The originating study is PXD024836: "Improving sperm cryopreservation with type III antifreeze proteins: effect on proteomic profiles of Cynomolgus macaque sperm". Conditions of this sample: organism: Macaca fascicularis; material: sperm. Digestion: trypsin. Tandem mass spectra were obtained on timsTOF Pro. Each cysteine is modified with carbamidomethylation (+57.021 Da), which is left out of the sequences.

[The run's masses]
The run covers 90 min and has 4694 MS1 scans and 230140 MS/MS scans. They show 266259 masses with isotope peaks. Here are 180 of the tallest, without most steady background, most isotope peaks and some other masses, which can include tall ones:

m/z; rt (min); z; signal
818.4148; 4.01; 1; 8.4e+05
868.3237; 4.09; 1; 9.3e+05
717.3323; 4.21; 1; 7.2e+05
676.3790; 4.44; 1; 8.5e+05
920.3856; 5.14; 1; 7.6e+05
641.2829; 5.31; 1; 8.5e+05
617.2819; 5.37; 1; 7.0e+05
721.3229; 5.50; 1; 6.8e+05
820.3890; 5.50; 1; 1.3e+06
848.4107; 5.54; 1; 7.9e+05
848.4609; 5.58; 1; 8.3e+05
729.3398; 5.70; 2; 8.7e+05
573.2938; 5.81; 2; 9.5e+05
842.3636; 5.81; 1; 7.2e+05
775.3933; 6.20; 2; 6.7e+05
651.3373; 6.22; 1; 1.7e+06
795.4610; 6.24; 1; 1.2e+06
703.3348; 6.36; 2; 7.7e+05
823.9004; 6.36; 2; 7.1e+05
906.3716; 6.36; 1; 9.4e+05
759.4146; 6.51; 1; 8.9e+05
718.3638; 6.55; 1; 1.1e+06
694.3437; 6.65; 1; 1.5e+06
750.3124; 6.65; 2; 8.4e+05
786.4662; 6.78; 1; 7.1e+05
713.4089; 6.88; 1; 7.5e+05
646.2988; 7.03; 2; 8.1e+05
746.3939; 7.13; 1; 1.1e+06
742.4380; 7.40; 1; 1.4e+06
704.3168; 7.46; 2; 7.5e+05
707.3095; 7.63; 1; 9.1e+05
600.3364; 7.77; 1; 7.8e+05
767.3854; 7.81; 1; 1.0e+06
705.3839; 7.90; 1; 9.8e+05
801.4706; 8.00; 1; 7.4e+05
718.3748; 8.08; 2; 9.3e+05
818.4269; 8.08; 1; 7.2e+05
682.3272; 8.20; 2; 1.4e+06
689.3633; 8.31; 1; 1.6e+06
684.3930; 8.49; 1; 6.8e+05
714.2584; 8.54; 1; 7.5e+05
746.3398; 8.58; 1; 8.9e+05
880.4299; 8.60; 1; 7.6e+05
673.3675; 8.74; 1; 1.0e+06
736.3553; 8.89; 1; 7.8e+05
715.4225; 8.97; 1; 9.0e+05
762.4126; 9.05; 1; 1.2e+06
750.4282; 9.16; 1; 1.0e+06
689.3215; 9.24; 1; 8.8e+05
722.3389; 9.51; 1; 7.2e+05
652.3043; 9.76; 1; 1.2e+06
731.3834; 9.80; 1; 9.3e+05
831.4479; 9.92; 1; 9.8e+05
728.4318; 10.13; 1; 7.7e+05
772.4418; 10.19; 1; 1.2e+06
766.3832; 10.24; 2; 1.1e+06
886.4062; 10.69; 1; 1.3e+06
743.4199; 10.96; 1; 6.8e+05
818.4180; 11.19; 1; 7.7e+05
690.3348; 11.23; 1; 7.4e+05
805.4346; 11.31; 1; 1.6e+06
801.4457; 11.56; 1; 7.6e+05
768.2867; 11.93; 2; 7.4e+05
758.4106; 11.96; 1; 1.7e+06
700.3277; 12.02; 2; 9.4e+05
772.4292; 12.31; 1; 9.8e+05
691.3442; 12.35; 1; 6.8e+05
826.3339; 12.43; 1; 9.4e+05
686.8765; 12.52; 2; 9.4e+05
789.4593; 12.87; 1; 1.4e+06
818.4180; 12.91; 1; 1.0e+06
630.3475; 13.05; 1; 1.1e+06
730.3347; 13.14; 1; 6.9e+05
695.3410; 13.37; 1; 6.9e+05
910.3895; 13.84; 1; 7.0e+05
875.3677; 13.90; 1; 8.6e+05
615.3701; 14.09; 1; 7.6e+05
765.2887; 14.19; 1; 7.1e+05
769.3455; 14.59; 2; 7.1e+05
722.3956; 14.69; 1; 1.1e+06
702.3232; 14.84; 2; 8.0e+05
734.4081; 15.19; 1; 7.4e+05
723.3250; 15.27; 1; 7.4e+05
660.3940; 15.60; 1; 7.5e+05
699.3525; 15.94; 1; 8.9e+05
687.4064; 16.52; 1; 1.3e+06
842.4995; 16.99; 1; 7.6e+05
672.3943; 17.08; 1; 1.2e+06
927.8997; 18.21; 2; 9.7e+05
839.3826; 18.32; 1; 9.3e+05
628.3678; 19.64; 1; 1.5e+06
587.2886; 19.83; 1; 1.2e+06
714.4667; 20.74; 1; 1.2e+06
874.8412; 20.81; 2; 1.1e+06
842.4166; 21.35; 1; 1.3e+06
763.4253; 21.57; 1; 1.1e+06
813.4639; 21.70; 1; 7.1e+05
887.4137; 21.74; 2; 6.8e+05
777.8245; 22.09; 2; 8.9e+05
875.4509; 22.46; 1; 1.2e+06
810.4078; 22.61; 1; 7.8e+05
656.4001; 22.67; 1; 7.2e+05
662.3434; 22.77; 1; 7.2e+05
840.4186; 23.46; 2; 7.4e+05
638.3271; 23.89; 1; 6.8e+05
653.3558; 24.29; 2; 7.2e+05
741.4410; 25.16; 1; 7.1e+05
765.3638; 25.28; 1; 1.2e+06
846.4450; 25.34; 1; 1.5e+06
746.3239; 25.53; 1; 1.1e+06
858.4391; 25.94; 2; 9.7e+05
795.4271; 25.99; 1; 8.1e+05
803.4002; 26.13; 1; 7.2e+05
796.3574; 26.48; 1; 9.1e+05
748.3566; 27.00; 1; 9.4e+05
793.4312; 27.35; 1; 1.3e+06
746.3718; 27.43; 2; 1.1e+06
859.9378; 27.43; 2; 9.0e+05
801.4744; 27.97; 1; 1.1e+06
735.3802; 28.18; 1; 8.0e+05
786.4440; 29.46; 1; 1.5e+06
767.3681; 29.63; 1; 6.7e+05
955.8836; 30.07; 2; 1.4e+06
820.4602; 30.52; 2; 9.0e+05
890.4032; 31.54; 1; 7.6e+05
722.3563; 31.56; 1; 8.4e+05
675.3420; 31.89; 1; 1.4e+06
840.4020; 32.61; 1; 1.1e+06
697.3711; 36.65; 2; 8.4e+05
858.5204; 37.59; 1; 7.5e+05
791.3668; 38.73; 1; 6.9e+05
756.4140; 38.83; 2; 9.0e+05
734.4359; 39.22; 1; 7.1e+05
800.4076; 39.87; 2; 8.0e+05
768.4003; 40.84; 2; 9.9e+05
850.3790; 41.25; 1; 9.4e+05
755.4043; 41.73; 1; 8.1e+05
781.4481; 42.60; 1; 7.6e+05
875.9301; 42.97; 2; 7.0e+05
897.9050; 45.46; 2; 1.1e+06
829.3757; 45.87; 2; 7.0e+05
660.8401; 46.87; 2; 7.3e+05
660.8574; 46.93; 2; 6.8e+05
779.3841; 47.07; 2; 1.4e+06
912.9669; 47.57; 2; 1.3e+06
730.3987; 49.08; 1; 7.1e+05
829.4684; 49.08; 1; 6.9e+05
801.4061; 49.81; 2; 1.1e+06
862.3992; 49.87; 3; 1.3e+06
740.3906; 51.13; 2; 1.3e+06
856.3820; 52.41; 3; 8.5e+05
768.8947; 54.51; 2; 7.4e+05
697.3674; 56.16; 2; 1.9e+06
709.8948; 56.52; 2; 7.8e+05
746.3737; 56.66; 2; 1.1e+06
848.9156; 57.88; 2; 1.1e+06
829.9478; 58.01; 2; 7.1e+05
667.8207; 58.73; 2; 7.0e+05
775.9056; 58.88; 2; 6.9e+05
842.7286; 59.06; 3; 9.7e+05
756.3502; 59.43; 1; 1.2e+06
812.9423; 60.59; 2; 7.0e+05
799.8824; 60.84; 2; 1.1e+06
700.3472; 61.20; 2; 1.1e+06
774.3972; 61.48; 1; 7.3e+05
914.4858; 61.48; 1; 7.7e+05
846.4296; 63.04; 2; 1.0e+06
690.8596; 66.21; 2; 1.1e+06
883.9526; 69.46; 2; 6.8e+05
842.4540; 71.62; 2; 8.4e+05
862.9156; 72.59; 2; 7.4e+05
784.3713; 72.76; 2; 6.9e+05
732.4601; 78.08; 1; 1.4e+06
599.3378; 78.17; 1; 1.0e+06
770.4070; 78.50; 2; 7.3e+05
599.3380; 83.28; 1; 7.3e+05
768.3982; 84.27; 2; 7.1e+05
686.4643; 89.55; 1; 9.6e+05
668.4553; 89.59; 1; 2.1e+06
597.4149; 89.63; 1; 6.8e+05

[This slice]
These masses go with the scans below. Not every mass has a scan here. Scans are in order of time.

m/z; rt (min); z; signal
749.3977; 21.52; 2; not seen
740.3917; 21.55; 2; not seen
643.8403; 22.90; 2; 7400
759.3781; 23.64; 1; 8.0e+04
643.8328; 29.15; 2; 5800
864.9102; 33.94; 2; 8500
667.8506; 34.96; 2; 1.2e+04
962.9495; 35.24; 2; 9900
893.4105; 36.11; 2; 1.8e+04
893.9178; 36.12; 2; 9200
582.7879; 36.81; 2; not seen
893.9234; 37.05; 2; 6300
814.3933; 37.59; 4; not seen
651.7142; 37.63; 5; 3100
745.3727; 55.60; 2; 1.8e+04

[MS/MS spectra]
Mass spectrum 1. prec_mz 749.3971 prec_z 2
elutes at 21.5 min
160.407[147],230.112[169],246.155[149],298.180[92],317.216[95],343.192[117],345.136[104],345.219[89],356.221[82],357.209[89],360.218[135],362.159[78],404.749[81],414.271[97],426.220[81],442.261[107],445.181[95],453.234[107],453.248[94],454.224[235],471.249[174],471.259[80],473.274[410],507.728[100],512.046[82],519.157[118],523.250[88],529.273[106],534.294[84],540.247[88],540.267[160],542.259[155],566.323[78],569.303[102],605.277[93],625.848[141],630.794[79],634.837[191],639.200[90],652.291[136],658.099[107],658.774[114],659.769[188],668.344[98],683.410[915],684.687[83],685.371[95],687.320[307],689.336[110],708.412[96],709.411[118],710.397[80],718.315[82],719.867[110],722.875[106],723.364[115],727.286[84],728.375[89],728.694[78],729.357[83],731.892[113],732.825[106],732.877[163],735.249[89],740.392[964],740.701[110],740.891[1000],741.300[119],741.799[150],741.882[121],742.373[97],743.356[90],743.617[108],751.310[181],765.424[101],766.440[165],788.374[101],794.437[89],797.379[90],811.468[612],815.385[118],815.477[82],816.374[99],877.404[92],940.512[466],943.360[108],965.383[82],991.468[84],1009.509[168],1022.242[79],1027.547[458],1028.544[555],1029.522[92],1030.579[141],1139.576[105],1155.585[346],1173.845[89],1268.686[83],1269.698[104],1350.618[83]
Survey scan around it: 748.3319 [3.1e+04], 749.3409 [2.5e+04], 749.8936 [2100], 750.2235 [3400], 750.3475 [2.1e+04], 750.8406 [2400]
Fragment assignments:
230.112 → b2
246.155 → y2
343.192 → b3
345.136 → int(QSE)
345.219 → y3
453.248 → b4-18
454.224 → b4-17
471.259 → b4
473.274 → y4
540.267 → b5-18
569.303 → y10-18(2+)
625.848 → y11-18(2+)
634.837 → y11(2+)
683.410 → y6
685.371 → y12(2+)
687.320 → b6
740.392 → parent-18(2+)
740.891 → parent-17(2+)
794.437 → y7-17
797.379 → b7-18
811.468 → y7
815.385 → b7
940.512 → y8
1027.547 → y9
1028.544 → y9 iso1
1155.585 → y10
1268.686 → y11
1269.698 → y11 iso1
Interpretation: QTLQSEQPLQVAR (99%)

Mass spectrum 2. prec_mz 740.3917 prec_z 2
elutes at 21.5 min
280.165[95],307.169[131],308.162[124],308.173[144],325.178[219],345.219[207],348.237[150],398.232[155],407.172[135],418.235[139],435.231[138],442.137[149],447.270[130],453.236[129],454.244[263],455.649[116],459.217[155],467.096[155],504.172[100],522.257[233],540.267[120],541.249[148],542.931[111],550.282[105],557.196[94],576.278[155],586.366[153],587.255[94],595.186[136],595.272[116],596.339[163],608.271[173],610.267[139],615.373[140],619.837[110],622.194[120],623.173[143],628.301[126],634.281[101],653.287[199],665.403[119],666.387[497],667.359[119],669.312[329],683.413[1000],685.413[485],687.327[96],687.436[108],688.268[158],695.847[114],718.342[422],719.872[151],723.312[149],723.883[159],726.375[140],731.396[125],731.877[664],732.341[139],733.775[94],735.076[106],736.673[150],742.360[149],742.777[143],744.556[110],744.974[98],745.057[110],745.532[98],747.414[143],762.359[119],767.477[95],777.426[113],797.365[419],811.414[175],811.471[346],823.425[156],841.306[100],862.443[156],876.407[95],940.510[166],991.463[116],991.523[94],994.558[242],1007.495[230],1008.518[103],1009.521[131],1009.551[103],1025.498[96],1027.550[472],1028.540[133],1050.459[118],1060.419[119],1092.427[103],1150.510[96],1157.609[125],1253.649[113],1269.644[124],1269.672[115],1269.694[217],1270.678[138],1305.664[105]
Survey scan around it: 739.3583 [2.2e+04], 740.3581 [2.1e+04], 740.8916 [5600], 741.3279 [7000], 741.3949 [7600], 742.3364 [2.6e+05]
Against scan 1, this peptide measures about 18.01 Da lighter. Shared peaks include scan 1's y3, y6, y7, y8 and y9. Shifted by that mass: that scan's b3 to 325.178, b6 to 669.312, b7 to 797.365.
Fragment assignments:
307.169 → b3-18
308.162 → b3-17
325.178 → b3
345.219 → y3
435.231 → b4-18
453.236 → b4
522.257 → b5-18
540.267 → b5
586.366 → y5
666.387 → y6-17
667.359 → y12-18(2+)
669.312 → b6
683.413 → y6
731.396 → parent-18(2+)
731.877 → parent-17(2+)
797.365 → b7
811.471 → y7
876.407 → b8-18
940.510 → y8
1007.495 → b9
1009.521 → y9-18
1027.550 → y9
1305.664 → b12
Interpretation: QT(-h2o)LQSEQPLQVAR (85%); alternatively other (15%)

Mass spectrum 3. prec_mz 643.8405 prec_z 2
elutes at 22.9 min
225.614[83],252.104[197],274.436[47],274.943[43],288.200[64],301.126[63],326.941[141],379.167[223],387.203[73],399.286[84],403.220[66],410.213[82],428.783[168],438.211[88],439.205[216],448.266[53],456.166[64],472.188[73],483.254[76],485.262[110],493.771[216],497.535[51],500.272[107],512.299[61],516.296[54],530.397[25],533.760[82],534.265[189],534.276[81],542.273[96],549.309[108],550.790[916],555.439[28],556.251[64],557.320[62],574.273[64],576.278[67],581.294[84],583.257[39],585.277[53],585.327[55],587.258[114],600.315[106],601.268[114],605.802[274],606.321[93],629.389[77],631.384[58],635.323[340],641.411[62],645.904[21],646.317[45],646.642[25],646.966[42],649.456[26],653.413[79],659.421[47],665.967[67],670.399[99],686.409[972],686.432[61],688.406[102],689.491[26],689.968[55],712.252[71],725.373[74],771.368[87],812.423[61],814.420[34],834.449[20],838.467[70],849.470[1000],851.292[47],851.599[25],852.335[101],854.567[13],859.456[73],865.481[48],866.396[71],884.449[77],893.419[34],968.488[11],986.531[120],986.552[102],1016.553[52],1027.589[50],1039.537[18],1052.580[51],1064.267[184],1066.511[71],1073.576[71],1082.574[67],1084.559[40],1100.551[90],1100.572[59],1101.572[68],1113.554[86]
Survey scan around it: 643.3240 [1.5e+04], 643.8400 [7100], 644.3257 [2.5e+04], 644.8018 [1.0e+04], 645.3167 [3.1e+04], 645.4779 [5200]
Fragment assignments:
252.104 → int(NH)
301.126 → int(HY)
403.220 → y3
410.213 → a4
438.211 → b4
472.188 → int(NHYG)
485.262 → y8-17(2+)
493.771 → y8(2+)
542.273 → y9-17(2+)
550.790 → y9(2+)
583.257 → b5-18
600.315 → y10(2+)
601.268 → b5
629.389 → y5
635.323 → parent-17(2+)
686.409 → y6
771.368 → b7
849.470 → y7
884.449 → b8
986.552 → y8
1082.574 → y9-18
1100.572 → y9
1101.572 → y9 iso1
Interpretation: SVNHYGLLIDR (99%)

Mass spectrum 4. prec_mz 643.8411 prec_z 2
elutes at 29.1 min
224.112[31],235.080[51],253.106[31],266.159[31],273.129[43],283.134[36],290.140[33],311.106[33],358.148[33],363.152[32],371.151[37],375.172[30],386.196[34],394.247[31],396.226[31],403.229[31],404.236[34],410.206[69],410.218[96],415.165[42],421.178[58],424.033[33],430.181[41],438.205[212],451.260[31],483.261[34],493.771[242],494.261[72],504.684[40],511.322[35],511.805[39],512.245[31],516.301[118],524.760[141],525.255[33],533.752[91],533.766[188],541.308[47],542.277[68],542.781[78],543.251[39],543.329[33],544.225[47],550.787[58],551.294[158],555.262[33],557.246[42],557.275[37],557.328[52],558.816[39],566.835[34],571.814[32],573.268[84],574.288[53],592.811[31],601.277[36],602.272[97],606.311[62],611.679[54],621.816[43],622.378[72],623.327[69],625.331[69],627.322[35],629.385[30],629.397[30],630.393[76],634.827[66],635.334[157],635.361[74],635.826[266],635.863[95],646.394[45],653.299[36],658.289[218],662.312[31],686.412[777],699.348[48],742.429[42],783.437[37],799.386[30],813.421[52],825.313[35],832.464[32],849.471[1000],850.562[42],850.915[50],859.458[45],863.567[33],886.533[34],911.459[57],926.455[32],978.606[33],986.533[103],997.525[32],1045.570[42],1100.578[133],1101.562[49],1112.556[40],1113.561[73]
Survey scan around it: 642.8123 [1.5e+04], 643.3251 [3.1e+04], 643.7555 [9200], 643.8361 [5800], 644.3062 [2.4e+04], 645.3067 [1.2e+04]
The same precursor as scan 3, but 6 min later. The peaks in common include that scan's y3, y5, y6, y7, y8, y8(2+), y9 and y9(2+).
Fragment assignments:
283.134 → b3-18
290.140 → y2
358.148 → int(HYG)
386.196 → b7(2+)
403.229 → y3
421.178 → b4-17
438.205 → b4
493.771 → y8(2+)
516.301 → y4
542.277 → y9-17(2+)
542.781 → y9-17(2+) iso1
550.787 → y9(2+)
601.277 → b5
629.397 → y5
634.827 → parent-18(2+)
635.334 → parent-17(2+)
658.289 → b6
686.412 → y6
832.464 → y7-17
849.471 → y7
986.533 → y8
997.525 → b9
1100.578 → y9
1112.556 → b10
Interpretation: SVNHYGLLIDR (99%)

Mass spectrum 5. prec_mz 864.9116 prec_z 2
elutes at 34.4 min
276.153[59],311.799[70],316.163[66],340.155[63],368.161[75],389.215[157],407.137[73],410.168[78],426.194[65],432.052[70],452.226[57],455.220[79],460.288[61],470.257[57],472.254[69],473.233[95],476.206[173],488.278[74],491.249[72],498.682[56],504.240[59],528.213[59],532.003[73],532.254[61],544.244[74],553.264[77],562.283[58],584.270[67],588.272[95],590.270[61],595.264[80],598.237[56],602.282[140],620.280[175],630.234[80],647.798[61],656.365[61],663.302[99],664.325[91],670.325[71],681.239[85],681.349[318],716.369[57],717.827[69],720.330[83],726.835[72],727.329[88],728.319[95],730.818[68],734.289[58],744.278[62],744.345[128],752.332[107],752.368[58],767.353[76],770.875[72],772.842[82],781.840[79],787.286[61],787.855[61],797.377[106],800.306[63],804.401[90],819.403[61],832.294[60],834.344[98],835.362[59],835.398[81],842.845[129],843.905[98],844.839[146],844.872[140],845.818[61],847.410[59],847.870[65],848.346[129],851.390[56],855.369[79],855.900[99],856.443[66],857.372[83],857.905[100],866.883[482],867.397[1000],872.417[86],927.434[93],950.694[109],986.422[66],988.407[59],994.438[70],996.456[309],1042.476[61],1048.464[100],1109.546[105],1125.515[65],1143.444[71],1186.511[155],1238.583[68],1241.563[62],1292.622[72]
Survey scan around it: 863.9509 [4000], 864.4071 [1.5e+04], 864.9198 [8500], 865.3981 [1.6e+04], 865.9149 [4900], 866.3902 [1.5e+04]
Fragment assignments:
473.233 → b4-18
491.249 → b4
553.264 → y4
602.282 → b5-18
620.280 → b5
664.325 → y5-17
670.325 → y11(2+)
681.349 → y5
804.401 → b7
855.900 → parent-18(2+)
996.456 → y8
1048.464 → b9
1109.546 → y9
1238.583 → y10
Interpretation: ELFTELAEDKENYK (99%)

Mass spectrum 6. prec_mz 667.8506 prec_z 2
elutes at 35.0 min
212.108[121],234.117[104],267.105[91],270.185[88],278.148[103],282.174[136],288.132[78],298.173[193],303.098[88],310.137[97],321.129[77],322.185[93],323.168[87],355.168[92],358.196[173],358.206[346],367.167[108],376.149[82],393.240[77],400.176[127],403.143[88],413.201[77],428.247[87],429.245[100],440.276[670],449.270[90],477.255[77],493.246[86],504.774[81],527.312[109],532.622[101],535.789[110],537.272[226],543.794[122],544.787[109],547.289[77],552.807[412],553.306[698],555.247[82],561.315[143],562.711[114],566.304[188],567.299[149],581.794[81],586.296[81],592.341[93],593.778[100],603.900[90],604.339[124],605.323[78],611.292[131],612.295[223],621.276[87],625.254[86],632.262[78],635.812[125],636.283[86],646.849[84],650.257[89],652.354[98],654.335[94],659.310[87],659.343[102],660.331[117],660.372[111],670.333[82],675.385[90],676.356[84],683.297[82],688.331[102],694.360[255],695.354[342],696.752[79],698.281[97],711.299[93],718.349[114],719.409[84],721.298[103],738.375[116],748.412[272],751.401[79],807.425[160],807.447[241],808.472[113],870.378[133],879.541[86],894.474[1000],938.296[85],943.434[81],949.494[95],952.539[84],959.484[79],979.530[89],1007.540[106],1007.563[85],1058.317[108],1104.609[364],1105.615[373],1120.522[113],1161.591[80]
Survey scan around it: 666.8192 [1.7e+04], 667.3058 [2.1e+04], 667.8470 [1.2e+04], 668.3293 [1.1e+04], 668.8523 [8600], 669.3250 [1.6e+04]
Fragment assignments:
298.173 → int(PLS)
310.137 → b3-18
358.206 → y3
477.255 → y4-18
552.807 → y10(2+)
566.304 → y5
586.296 → b11-17(2+)
659.343 → parent-17(2+)
694.360 → y6
751.401 → b7-18
807.447 → y7
894.474 → y8
959.484 → b9-18
1007.563 → y9
1104.609 → y10
1105.615 → y10 iso1
Interpretation: ETPLSIQAHPNK (99%)

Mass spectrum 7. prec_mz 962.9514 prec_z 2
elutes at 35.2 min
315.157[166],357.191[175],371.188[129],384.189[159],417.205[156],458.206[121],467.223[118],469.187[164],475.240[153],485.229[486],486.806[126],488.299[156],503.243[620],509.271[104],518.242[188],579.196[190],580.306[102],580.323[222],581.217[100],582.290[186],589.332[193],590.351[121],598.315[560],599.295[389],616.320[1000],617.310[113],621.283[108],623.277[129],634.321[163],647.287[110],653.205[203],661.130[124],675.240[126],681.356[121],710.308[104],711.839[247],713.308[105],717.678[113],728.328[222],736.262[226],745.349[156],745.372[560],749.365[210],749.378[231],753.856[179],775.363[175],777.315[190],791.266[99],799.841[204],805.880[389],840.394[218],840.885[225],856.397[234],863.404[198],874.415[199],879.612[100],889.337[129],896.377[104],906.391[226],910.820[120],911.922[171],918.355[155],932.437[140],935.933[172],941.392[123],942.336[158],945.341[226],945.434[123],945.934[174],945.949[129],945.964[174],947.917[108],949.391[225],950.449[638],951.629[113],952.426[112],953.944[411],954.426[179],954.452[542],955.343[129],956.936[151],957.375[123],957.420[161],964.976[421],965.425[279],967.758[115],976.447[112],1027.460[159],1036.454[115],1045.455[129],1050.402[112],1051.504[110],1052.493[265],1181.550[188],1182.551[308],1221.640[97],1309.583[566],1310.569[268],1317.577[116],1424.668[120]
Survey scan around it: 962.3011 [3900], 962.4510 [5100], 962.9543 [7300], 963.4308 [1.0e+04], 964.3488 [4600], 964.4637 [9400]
Fragment assignments:
384.189 → b4-18
467.223 → y8-17(2+)
485.229 → b5-18
488.299 → y4
503.243 → b5
598.315 → b6-18
599.295 → b6-17
616.320 → b6
711.839 → y12(2+)
728.328 → b7-17
745.372 → b7
749.378 → y6
753.856 → y13-17(2+)
805.880 → y14(2+)
840.394 → y15-18(2+)
840.885 → y15-17(2+)
856.397 → b8-18
874.415 → b8
932.437 → y8-18
950.449 → y8
953.944 → parent-18(2+)
954.452 → parent-17(2+)
1045.455 → b10-17
1051.504 → y9
1309.583 → y11
Interpretation: INSSTIEETSNCTDLLK (99%)

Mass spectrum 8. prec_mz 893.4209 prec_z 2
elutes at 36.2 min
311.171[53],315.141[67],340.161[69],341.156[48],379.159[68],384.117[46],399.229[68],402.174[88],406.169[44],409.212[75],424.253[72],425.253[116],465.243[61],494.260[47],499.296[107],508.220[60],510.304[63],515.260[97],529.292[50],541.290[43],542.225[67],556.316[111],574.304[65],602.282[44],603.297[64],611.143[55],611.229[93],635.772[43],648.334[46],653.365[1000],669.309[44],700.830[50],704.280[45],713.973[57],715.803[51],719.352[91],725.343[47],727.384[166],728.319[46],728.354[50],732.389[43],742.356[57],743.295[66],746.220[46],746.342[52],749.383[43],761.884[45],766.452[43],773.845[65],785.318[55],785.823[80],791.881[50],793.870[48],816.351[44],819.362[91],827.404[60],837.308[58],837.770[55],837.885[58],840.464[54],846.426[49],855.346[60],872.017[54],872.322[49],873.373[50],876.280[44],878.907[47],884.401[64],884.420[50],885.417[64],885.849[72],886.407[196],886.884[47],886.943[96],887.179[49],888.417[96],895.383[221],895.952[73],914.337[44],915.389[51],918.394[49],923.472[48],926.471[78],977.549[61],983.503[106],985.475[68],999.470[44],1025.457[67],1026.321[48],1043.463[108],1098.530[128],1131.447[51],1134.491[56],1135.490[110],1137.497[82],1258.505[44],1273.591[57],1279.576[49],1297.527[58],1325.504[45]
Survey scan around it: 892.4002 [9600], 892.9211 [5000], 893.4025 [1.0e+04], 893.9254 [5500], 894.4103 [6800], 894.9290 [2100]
Fragment assignments:
402.174 → b3
499.296 → y4
515.260 → b4
556.316 → y5
602.282 → b5
653.365 → y6
766.452 → y7
884.420 → parent-18(2+)
926.471 → y8
983.503 → y9
Interpretation: LQCISSNGCIPGPNLR (90%)

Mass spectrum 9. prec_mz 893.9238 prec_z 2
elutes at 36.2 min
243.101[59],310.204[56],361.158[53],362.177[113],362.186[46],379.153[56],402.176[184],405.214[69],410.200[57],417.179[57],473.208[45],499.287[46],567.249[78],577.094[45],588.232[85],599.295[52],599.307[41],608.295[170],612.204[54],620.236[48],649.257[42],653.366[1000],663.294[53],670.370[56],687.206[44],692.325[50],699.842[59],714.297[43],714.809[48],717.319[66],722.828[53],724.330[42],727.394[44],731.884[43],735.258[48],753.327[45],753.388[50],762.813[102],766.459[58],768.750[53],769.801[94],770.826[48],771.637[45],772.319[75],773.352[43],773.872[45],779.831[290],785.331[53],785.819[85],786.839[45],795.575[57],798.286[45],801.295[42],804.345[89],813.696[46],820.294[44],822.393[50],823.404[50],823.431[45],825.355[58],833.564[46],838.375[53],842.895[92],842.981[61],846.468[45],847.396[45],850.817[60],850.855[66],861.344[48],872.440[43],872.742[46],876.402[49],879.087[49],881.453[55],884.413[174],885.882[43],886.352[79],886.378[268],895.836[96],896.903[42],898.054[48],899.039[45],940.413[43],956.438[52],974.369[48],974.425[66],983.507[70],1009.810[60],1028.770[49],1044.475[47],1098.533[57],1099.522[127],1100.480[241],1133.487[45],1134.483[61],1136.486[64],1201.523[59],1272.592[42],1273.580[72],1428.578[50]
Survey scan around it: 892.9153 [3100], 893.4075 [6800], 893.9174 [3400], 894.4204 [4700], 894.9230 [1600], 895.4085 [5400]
Compared with scan 8, this peptide measures about 1.01 Da heavier. Shared peaks include that scan's b3, y4, y6, y7 and y9.
Fragment assignments:
402.176 → b3
499.287 → y4
653.366 → y6
766.459 → y7
773.352 → y14(2+)
804.345 → b7
983.507 → y9
1098.533 → y10
1134.483 → b10
1272.592 → y12
Interpretation: LQCISSN(deam)GCIPGPNLR (85%); alternatively other (15%)

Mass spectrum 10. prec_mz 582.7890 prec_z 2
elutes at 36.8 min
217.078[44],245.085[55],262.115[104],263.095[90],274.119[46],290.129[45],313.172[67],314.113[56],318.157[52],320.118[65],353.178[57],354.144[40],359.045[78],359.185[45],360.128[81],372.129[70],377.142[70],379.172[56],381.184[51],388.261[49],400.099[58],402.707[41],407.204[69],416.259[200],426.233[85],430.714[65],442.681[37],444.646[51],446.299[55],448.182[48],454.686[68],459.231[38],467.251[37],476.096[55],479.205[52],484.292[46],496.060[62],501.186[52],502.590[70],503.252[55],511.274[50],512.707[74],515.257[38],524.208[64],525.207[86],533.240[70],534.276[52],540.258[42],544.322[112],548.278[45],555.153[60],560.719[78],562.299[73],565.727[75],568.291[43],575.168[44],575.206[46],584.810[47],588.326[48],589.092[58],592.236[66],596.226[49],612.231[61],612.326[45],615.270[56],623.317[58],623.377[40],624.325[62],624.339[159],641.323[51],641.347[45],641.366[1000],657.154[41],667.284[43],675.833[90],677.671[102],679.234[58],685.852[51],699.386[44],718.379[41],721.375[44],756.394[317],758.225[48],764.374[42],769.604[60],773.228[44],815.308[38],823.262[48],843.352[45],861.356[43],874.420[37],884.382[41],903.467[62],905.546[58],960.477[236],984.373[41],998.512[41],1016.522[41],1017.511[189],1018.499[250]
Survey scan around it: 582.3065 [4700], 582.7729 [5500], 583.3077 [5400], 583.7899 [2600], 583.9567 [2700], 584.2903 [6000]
Fragment assignments:
262.115 → b3
377.142 → int(GGFD)
416.259 → y4
524.208 → b5
544.322 → y5
624.339 → y6-17
641.366 → y6
756.394 → y7
903.467 → y8
960.477 → y9
1017.511 → y10
Interpretation: FGGFDPQGALR (99%)

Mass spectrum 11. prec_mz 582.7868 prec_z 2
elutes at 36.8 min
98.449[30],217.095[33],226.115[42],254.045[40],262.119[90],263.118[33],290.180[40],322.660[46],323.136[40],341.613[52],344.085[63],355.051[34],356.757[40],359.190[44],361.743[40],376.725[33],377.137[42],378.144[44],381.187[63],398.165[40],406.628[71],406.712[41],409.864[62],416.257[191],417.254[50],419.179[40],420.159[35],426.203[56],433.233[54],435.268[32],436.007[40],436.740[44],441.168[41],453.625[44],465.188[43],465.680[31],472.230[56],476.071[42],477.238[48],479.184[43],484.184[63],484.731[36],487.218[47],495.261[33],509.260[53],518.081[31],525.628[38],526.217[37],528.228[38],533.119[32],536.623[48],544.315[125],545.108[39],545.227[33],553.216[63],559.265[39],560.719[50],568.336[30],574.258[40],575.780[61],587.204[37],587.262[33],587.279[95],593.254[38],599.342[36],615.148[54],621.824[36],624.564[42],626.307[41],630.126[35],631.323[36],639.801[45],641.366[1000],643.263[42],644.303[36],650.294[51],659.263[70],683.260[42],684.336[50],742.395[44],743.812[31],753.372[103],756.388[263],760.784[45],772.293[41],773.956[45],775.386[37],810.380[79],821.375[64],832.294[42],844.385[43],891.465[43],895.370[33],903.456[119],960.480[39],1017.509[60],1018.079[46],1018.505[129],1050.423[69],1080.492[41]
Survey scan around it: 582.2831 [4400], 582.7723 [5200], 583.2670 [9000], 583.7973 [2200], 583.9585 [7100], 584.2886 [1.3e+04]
The same precursor as scan 10 and at about the same time. Shared peaks include that scan's b3, y4, y5, y6, y7, y8, y9 and y10.
Fragment assignments:
262.119 → b3
398.165 → int(DPQG)
416.257 → y4
472.230 → y9-17(2+)
509.260 → y10(2+)
544.315 → y5
641.366 → y6
756.388 → y7
903.456 → y8
960.480 → y9
1017.509 → y10
Interpretation: FGGFDPQGALR (99%)

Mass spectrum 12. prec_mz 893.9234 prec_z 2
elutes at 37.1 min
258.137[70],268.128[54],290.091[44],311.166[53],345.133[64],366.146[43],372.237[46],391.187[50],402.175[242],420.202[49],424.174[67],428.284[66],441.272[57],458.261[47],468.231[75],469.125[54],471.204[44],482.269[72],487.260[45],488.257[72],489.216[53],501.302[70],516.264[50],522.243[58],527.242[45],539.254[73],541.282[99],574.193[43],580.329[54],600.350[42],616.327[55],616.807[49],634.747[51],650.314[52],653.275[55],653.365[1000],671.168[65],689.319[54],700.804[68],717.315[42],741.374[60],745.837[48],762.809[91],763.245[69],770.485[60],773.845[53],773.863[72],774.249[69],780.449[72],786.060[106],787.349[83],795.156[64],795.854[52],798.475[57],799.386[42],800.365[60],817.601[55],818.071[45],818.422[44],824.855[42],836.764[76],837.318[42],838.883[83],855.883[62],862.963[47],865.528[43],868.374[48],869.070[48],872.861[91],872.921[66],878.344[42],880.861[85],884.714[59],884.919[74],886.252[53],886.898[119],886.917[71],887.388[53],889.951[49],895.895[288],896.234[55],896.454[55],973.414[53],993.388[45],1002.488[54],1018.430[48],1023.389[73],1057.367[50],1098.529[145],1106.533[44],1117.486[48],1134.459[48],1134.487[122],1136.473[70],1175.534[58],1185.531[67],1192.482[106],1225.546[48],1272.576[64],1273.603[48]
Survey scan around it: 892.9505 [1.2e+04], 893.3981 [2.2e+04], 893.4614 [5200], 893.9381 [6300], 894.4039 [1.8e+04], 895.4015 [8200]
Fragment assignments:
402.175 → b3
482.269 → y4-17
653.365 → y6
689.319 → b6
884.919 → parent-18(2+)
1098.529 → y10
1134.487 → b10
1185.531 → y11
1272.576 → y12
Interpretation: LQCISSN(deam)GCIPGPNLR (45%); alternatively other (55%)

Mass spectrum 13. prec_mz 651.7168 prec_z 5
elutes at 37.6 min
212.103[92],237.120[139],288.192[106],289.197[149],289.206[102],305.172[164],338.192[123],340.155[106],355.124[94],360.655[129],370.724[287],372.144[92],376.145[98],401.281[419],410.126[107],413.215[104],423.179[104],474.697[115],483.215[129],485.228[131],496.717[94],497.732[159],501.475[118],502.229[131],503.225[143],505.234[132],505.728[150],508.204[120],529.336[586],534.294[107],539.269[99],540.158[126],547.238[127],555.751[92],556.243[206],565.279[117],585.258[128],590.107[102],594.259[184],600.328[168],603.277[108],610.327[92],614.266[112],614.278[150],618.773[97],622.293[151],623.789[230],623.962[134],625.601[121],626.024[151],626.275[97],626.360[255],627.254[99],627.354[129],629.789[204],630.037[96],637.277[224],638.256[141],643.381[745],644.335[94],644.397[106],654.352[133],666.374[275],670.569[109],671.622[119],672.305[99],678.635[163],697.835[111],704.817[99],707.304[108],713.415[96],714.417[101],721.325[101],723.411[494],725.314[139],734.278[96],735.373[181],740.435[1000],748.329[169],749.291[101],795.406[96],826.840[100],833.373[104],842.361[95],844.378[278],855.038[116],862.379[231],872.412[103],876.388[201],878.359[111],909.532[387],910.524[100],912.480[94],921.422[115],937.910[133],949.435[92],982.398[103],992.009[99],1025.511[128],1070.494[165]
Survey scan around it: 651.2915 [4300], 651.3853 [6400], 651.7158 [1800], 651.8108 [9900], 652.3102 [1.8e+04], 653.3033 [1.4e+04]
Fragment assignments:
370.724 → y6(2+)
401.281 → y3
423.179 → b7-17(2+)
496.717 → b8-17(2+)
505.234 → b8(2+)
529.336 → y4
547.238 → b9-17(2+)
555.751 → b9(2+)
594.259 → b15(3+)
626.360 → y5-17
637.277 → b10(2+)
643.381 → y5
707.304 → b6-18
721.325 → b12(2+)
723.411 → y6-17
725.314 → b6
740.435 → y6
795.406 → y14(2+)
833.373 → b14(2+)
844.378 → b7-18
862.379 → b7
912.480 → y8
Interpretation: KFTSTCHFTYPASHDLHLAQGDPNQLLR (90%)

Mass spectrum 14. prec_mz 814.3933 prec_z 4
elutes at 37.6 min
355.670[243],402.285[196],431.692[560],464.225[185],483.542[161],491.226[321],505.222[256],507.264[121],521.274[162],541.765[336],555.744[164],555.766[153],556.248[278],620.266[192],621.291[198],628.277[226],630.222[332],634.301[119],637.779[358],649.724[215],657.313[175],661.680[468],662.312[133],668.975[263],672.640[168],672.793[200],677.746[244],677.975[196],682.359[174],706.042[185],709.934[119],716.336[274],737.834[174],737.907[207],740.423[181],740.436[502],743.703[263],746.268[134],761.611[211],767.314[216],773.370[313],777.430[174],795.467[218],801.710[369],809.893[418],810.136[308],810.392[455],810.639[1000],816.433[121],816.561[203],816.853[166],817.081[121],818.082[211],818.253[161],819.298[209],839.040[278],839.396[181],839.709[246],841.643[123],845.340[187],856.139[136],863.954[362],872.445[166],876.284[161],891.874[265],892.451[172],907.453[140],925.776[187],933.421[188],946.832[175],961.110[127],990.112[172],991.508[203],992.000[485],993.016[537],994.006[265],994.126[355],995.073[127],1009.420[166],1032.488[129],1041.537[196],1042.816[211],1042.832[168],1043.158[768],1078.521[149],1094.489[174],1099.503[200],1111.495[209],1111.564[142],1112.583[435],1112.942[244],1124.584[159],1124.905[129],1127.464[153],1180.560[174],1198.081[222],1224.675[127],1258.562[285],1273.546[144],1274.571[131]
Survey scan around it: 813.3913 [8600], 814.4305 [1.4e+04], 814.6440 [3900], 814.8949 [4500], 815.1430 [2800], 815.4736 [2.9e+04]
Fragment assignments:
431.692 → b7(2+)
505.222 → b8(2+)
555.766 → b9(2+)
628.277 → b10-18(2+)
737.907 → y13(2+)
740.436 → y6
809.893 → parent-18(4+)
810.136 → parent-17(4+)
810.392 → parent-17(4+) iso1
810.639 → parent-17(4+) iso2
839.040 → b22(3+)
845.340 → b7-17
863.954 → y15(2+)
907.453 → y16(2+)
991.508 → y18(2+)
1042.832 → y27(3+)
1099.503 → b19-17(2+)
1111.564 → y10
1224.675 → y11
1273.546 → b10
Interpretation: KFTSTCHFTYPASHDLHLAQGDPNQLLR (90%)

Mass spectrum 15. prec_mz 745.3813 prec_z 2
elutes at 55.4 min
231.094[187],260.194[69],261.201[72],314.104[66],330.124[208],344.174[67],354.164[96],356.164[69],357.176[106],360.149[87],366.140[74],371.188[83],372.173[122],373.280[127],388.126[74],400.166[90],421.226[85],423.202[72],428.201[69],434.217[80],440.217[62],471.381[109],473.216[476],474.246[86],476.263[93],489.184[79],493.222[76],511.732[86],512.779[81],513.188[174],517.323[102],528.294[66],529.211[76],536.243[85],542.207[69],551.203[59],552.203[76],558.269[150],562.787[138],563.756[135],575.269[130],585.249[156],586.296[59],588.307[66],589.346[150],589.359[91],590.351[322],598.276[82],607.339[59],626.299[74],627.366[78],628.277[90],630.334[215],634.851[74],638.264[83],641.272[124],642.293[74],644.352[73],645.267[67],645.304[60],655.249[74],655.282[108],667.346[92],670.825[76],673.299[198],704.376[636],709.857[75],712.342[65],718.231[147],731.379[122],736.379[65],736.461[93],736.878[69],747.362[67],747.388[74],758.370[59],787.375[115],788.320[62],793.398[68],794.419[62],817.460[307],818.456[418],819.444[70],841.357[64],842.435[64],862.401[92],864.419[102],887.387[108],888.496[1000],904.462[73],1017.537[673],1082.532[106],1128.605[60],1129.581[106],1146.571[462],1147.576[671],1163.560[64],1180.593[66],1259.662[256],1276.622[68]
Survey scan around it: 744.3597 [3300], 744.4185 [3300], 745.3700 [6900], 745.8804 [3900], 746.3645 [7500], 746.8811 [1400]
Fragment assignments:
231.094 → b2
260.194 → y2
330.124 → int(EEA)
354.164 → int(EIE-18)
372.173 → int(EIE)
373.280 → y3
473.216 → b4
589.346 → y5
630.334 → y11(2+)
645.304 → a6
655.282 → b6-18
673.299 → b6
704.376 → y6
736.379 → parent-18(2+)
736.878 → parent-18(2+) iso1
817.460 → y7
888.496 → y8
1017.537 → y9
1146.571 → y10
1259.662 → y11
Interpretation: TEIEEALDTDLLK (99%)

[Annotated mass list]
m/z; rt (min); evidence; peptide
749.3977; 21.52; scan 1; QTLQSEQPLQVAR
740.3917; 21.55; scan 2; QT(-h2o)LQSEQPLQVAR
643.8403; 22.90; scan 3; SVNHYGLLIDR
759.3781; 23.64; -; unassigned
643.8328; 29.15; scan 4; SVNHYGLLIDR
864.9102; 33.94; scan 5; ELFTELAEDKENYK
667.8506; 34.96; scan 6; ETPLSIQAHPNK
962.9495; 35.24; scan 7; INSSTIEETSNCTDLLK
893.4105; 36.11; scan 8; LQCISSNGCIPGPNLR
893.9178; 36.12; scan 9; LQCISSN(deam)GCIPGPNLR
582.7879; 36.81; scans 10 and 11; FGGFDPQGALR
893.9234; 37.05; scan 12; LQCISSN(deam)GCIPGPNLR (only a guess)
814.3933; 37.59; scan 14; KFTSTCHFTYPASHDLHLAQGDPNQLLR
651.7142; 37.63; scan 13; KFTSTCHFTYPASHDLHLAQGDPNQLLR
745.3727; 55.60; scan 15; TEIEEALDTDLLK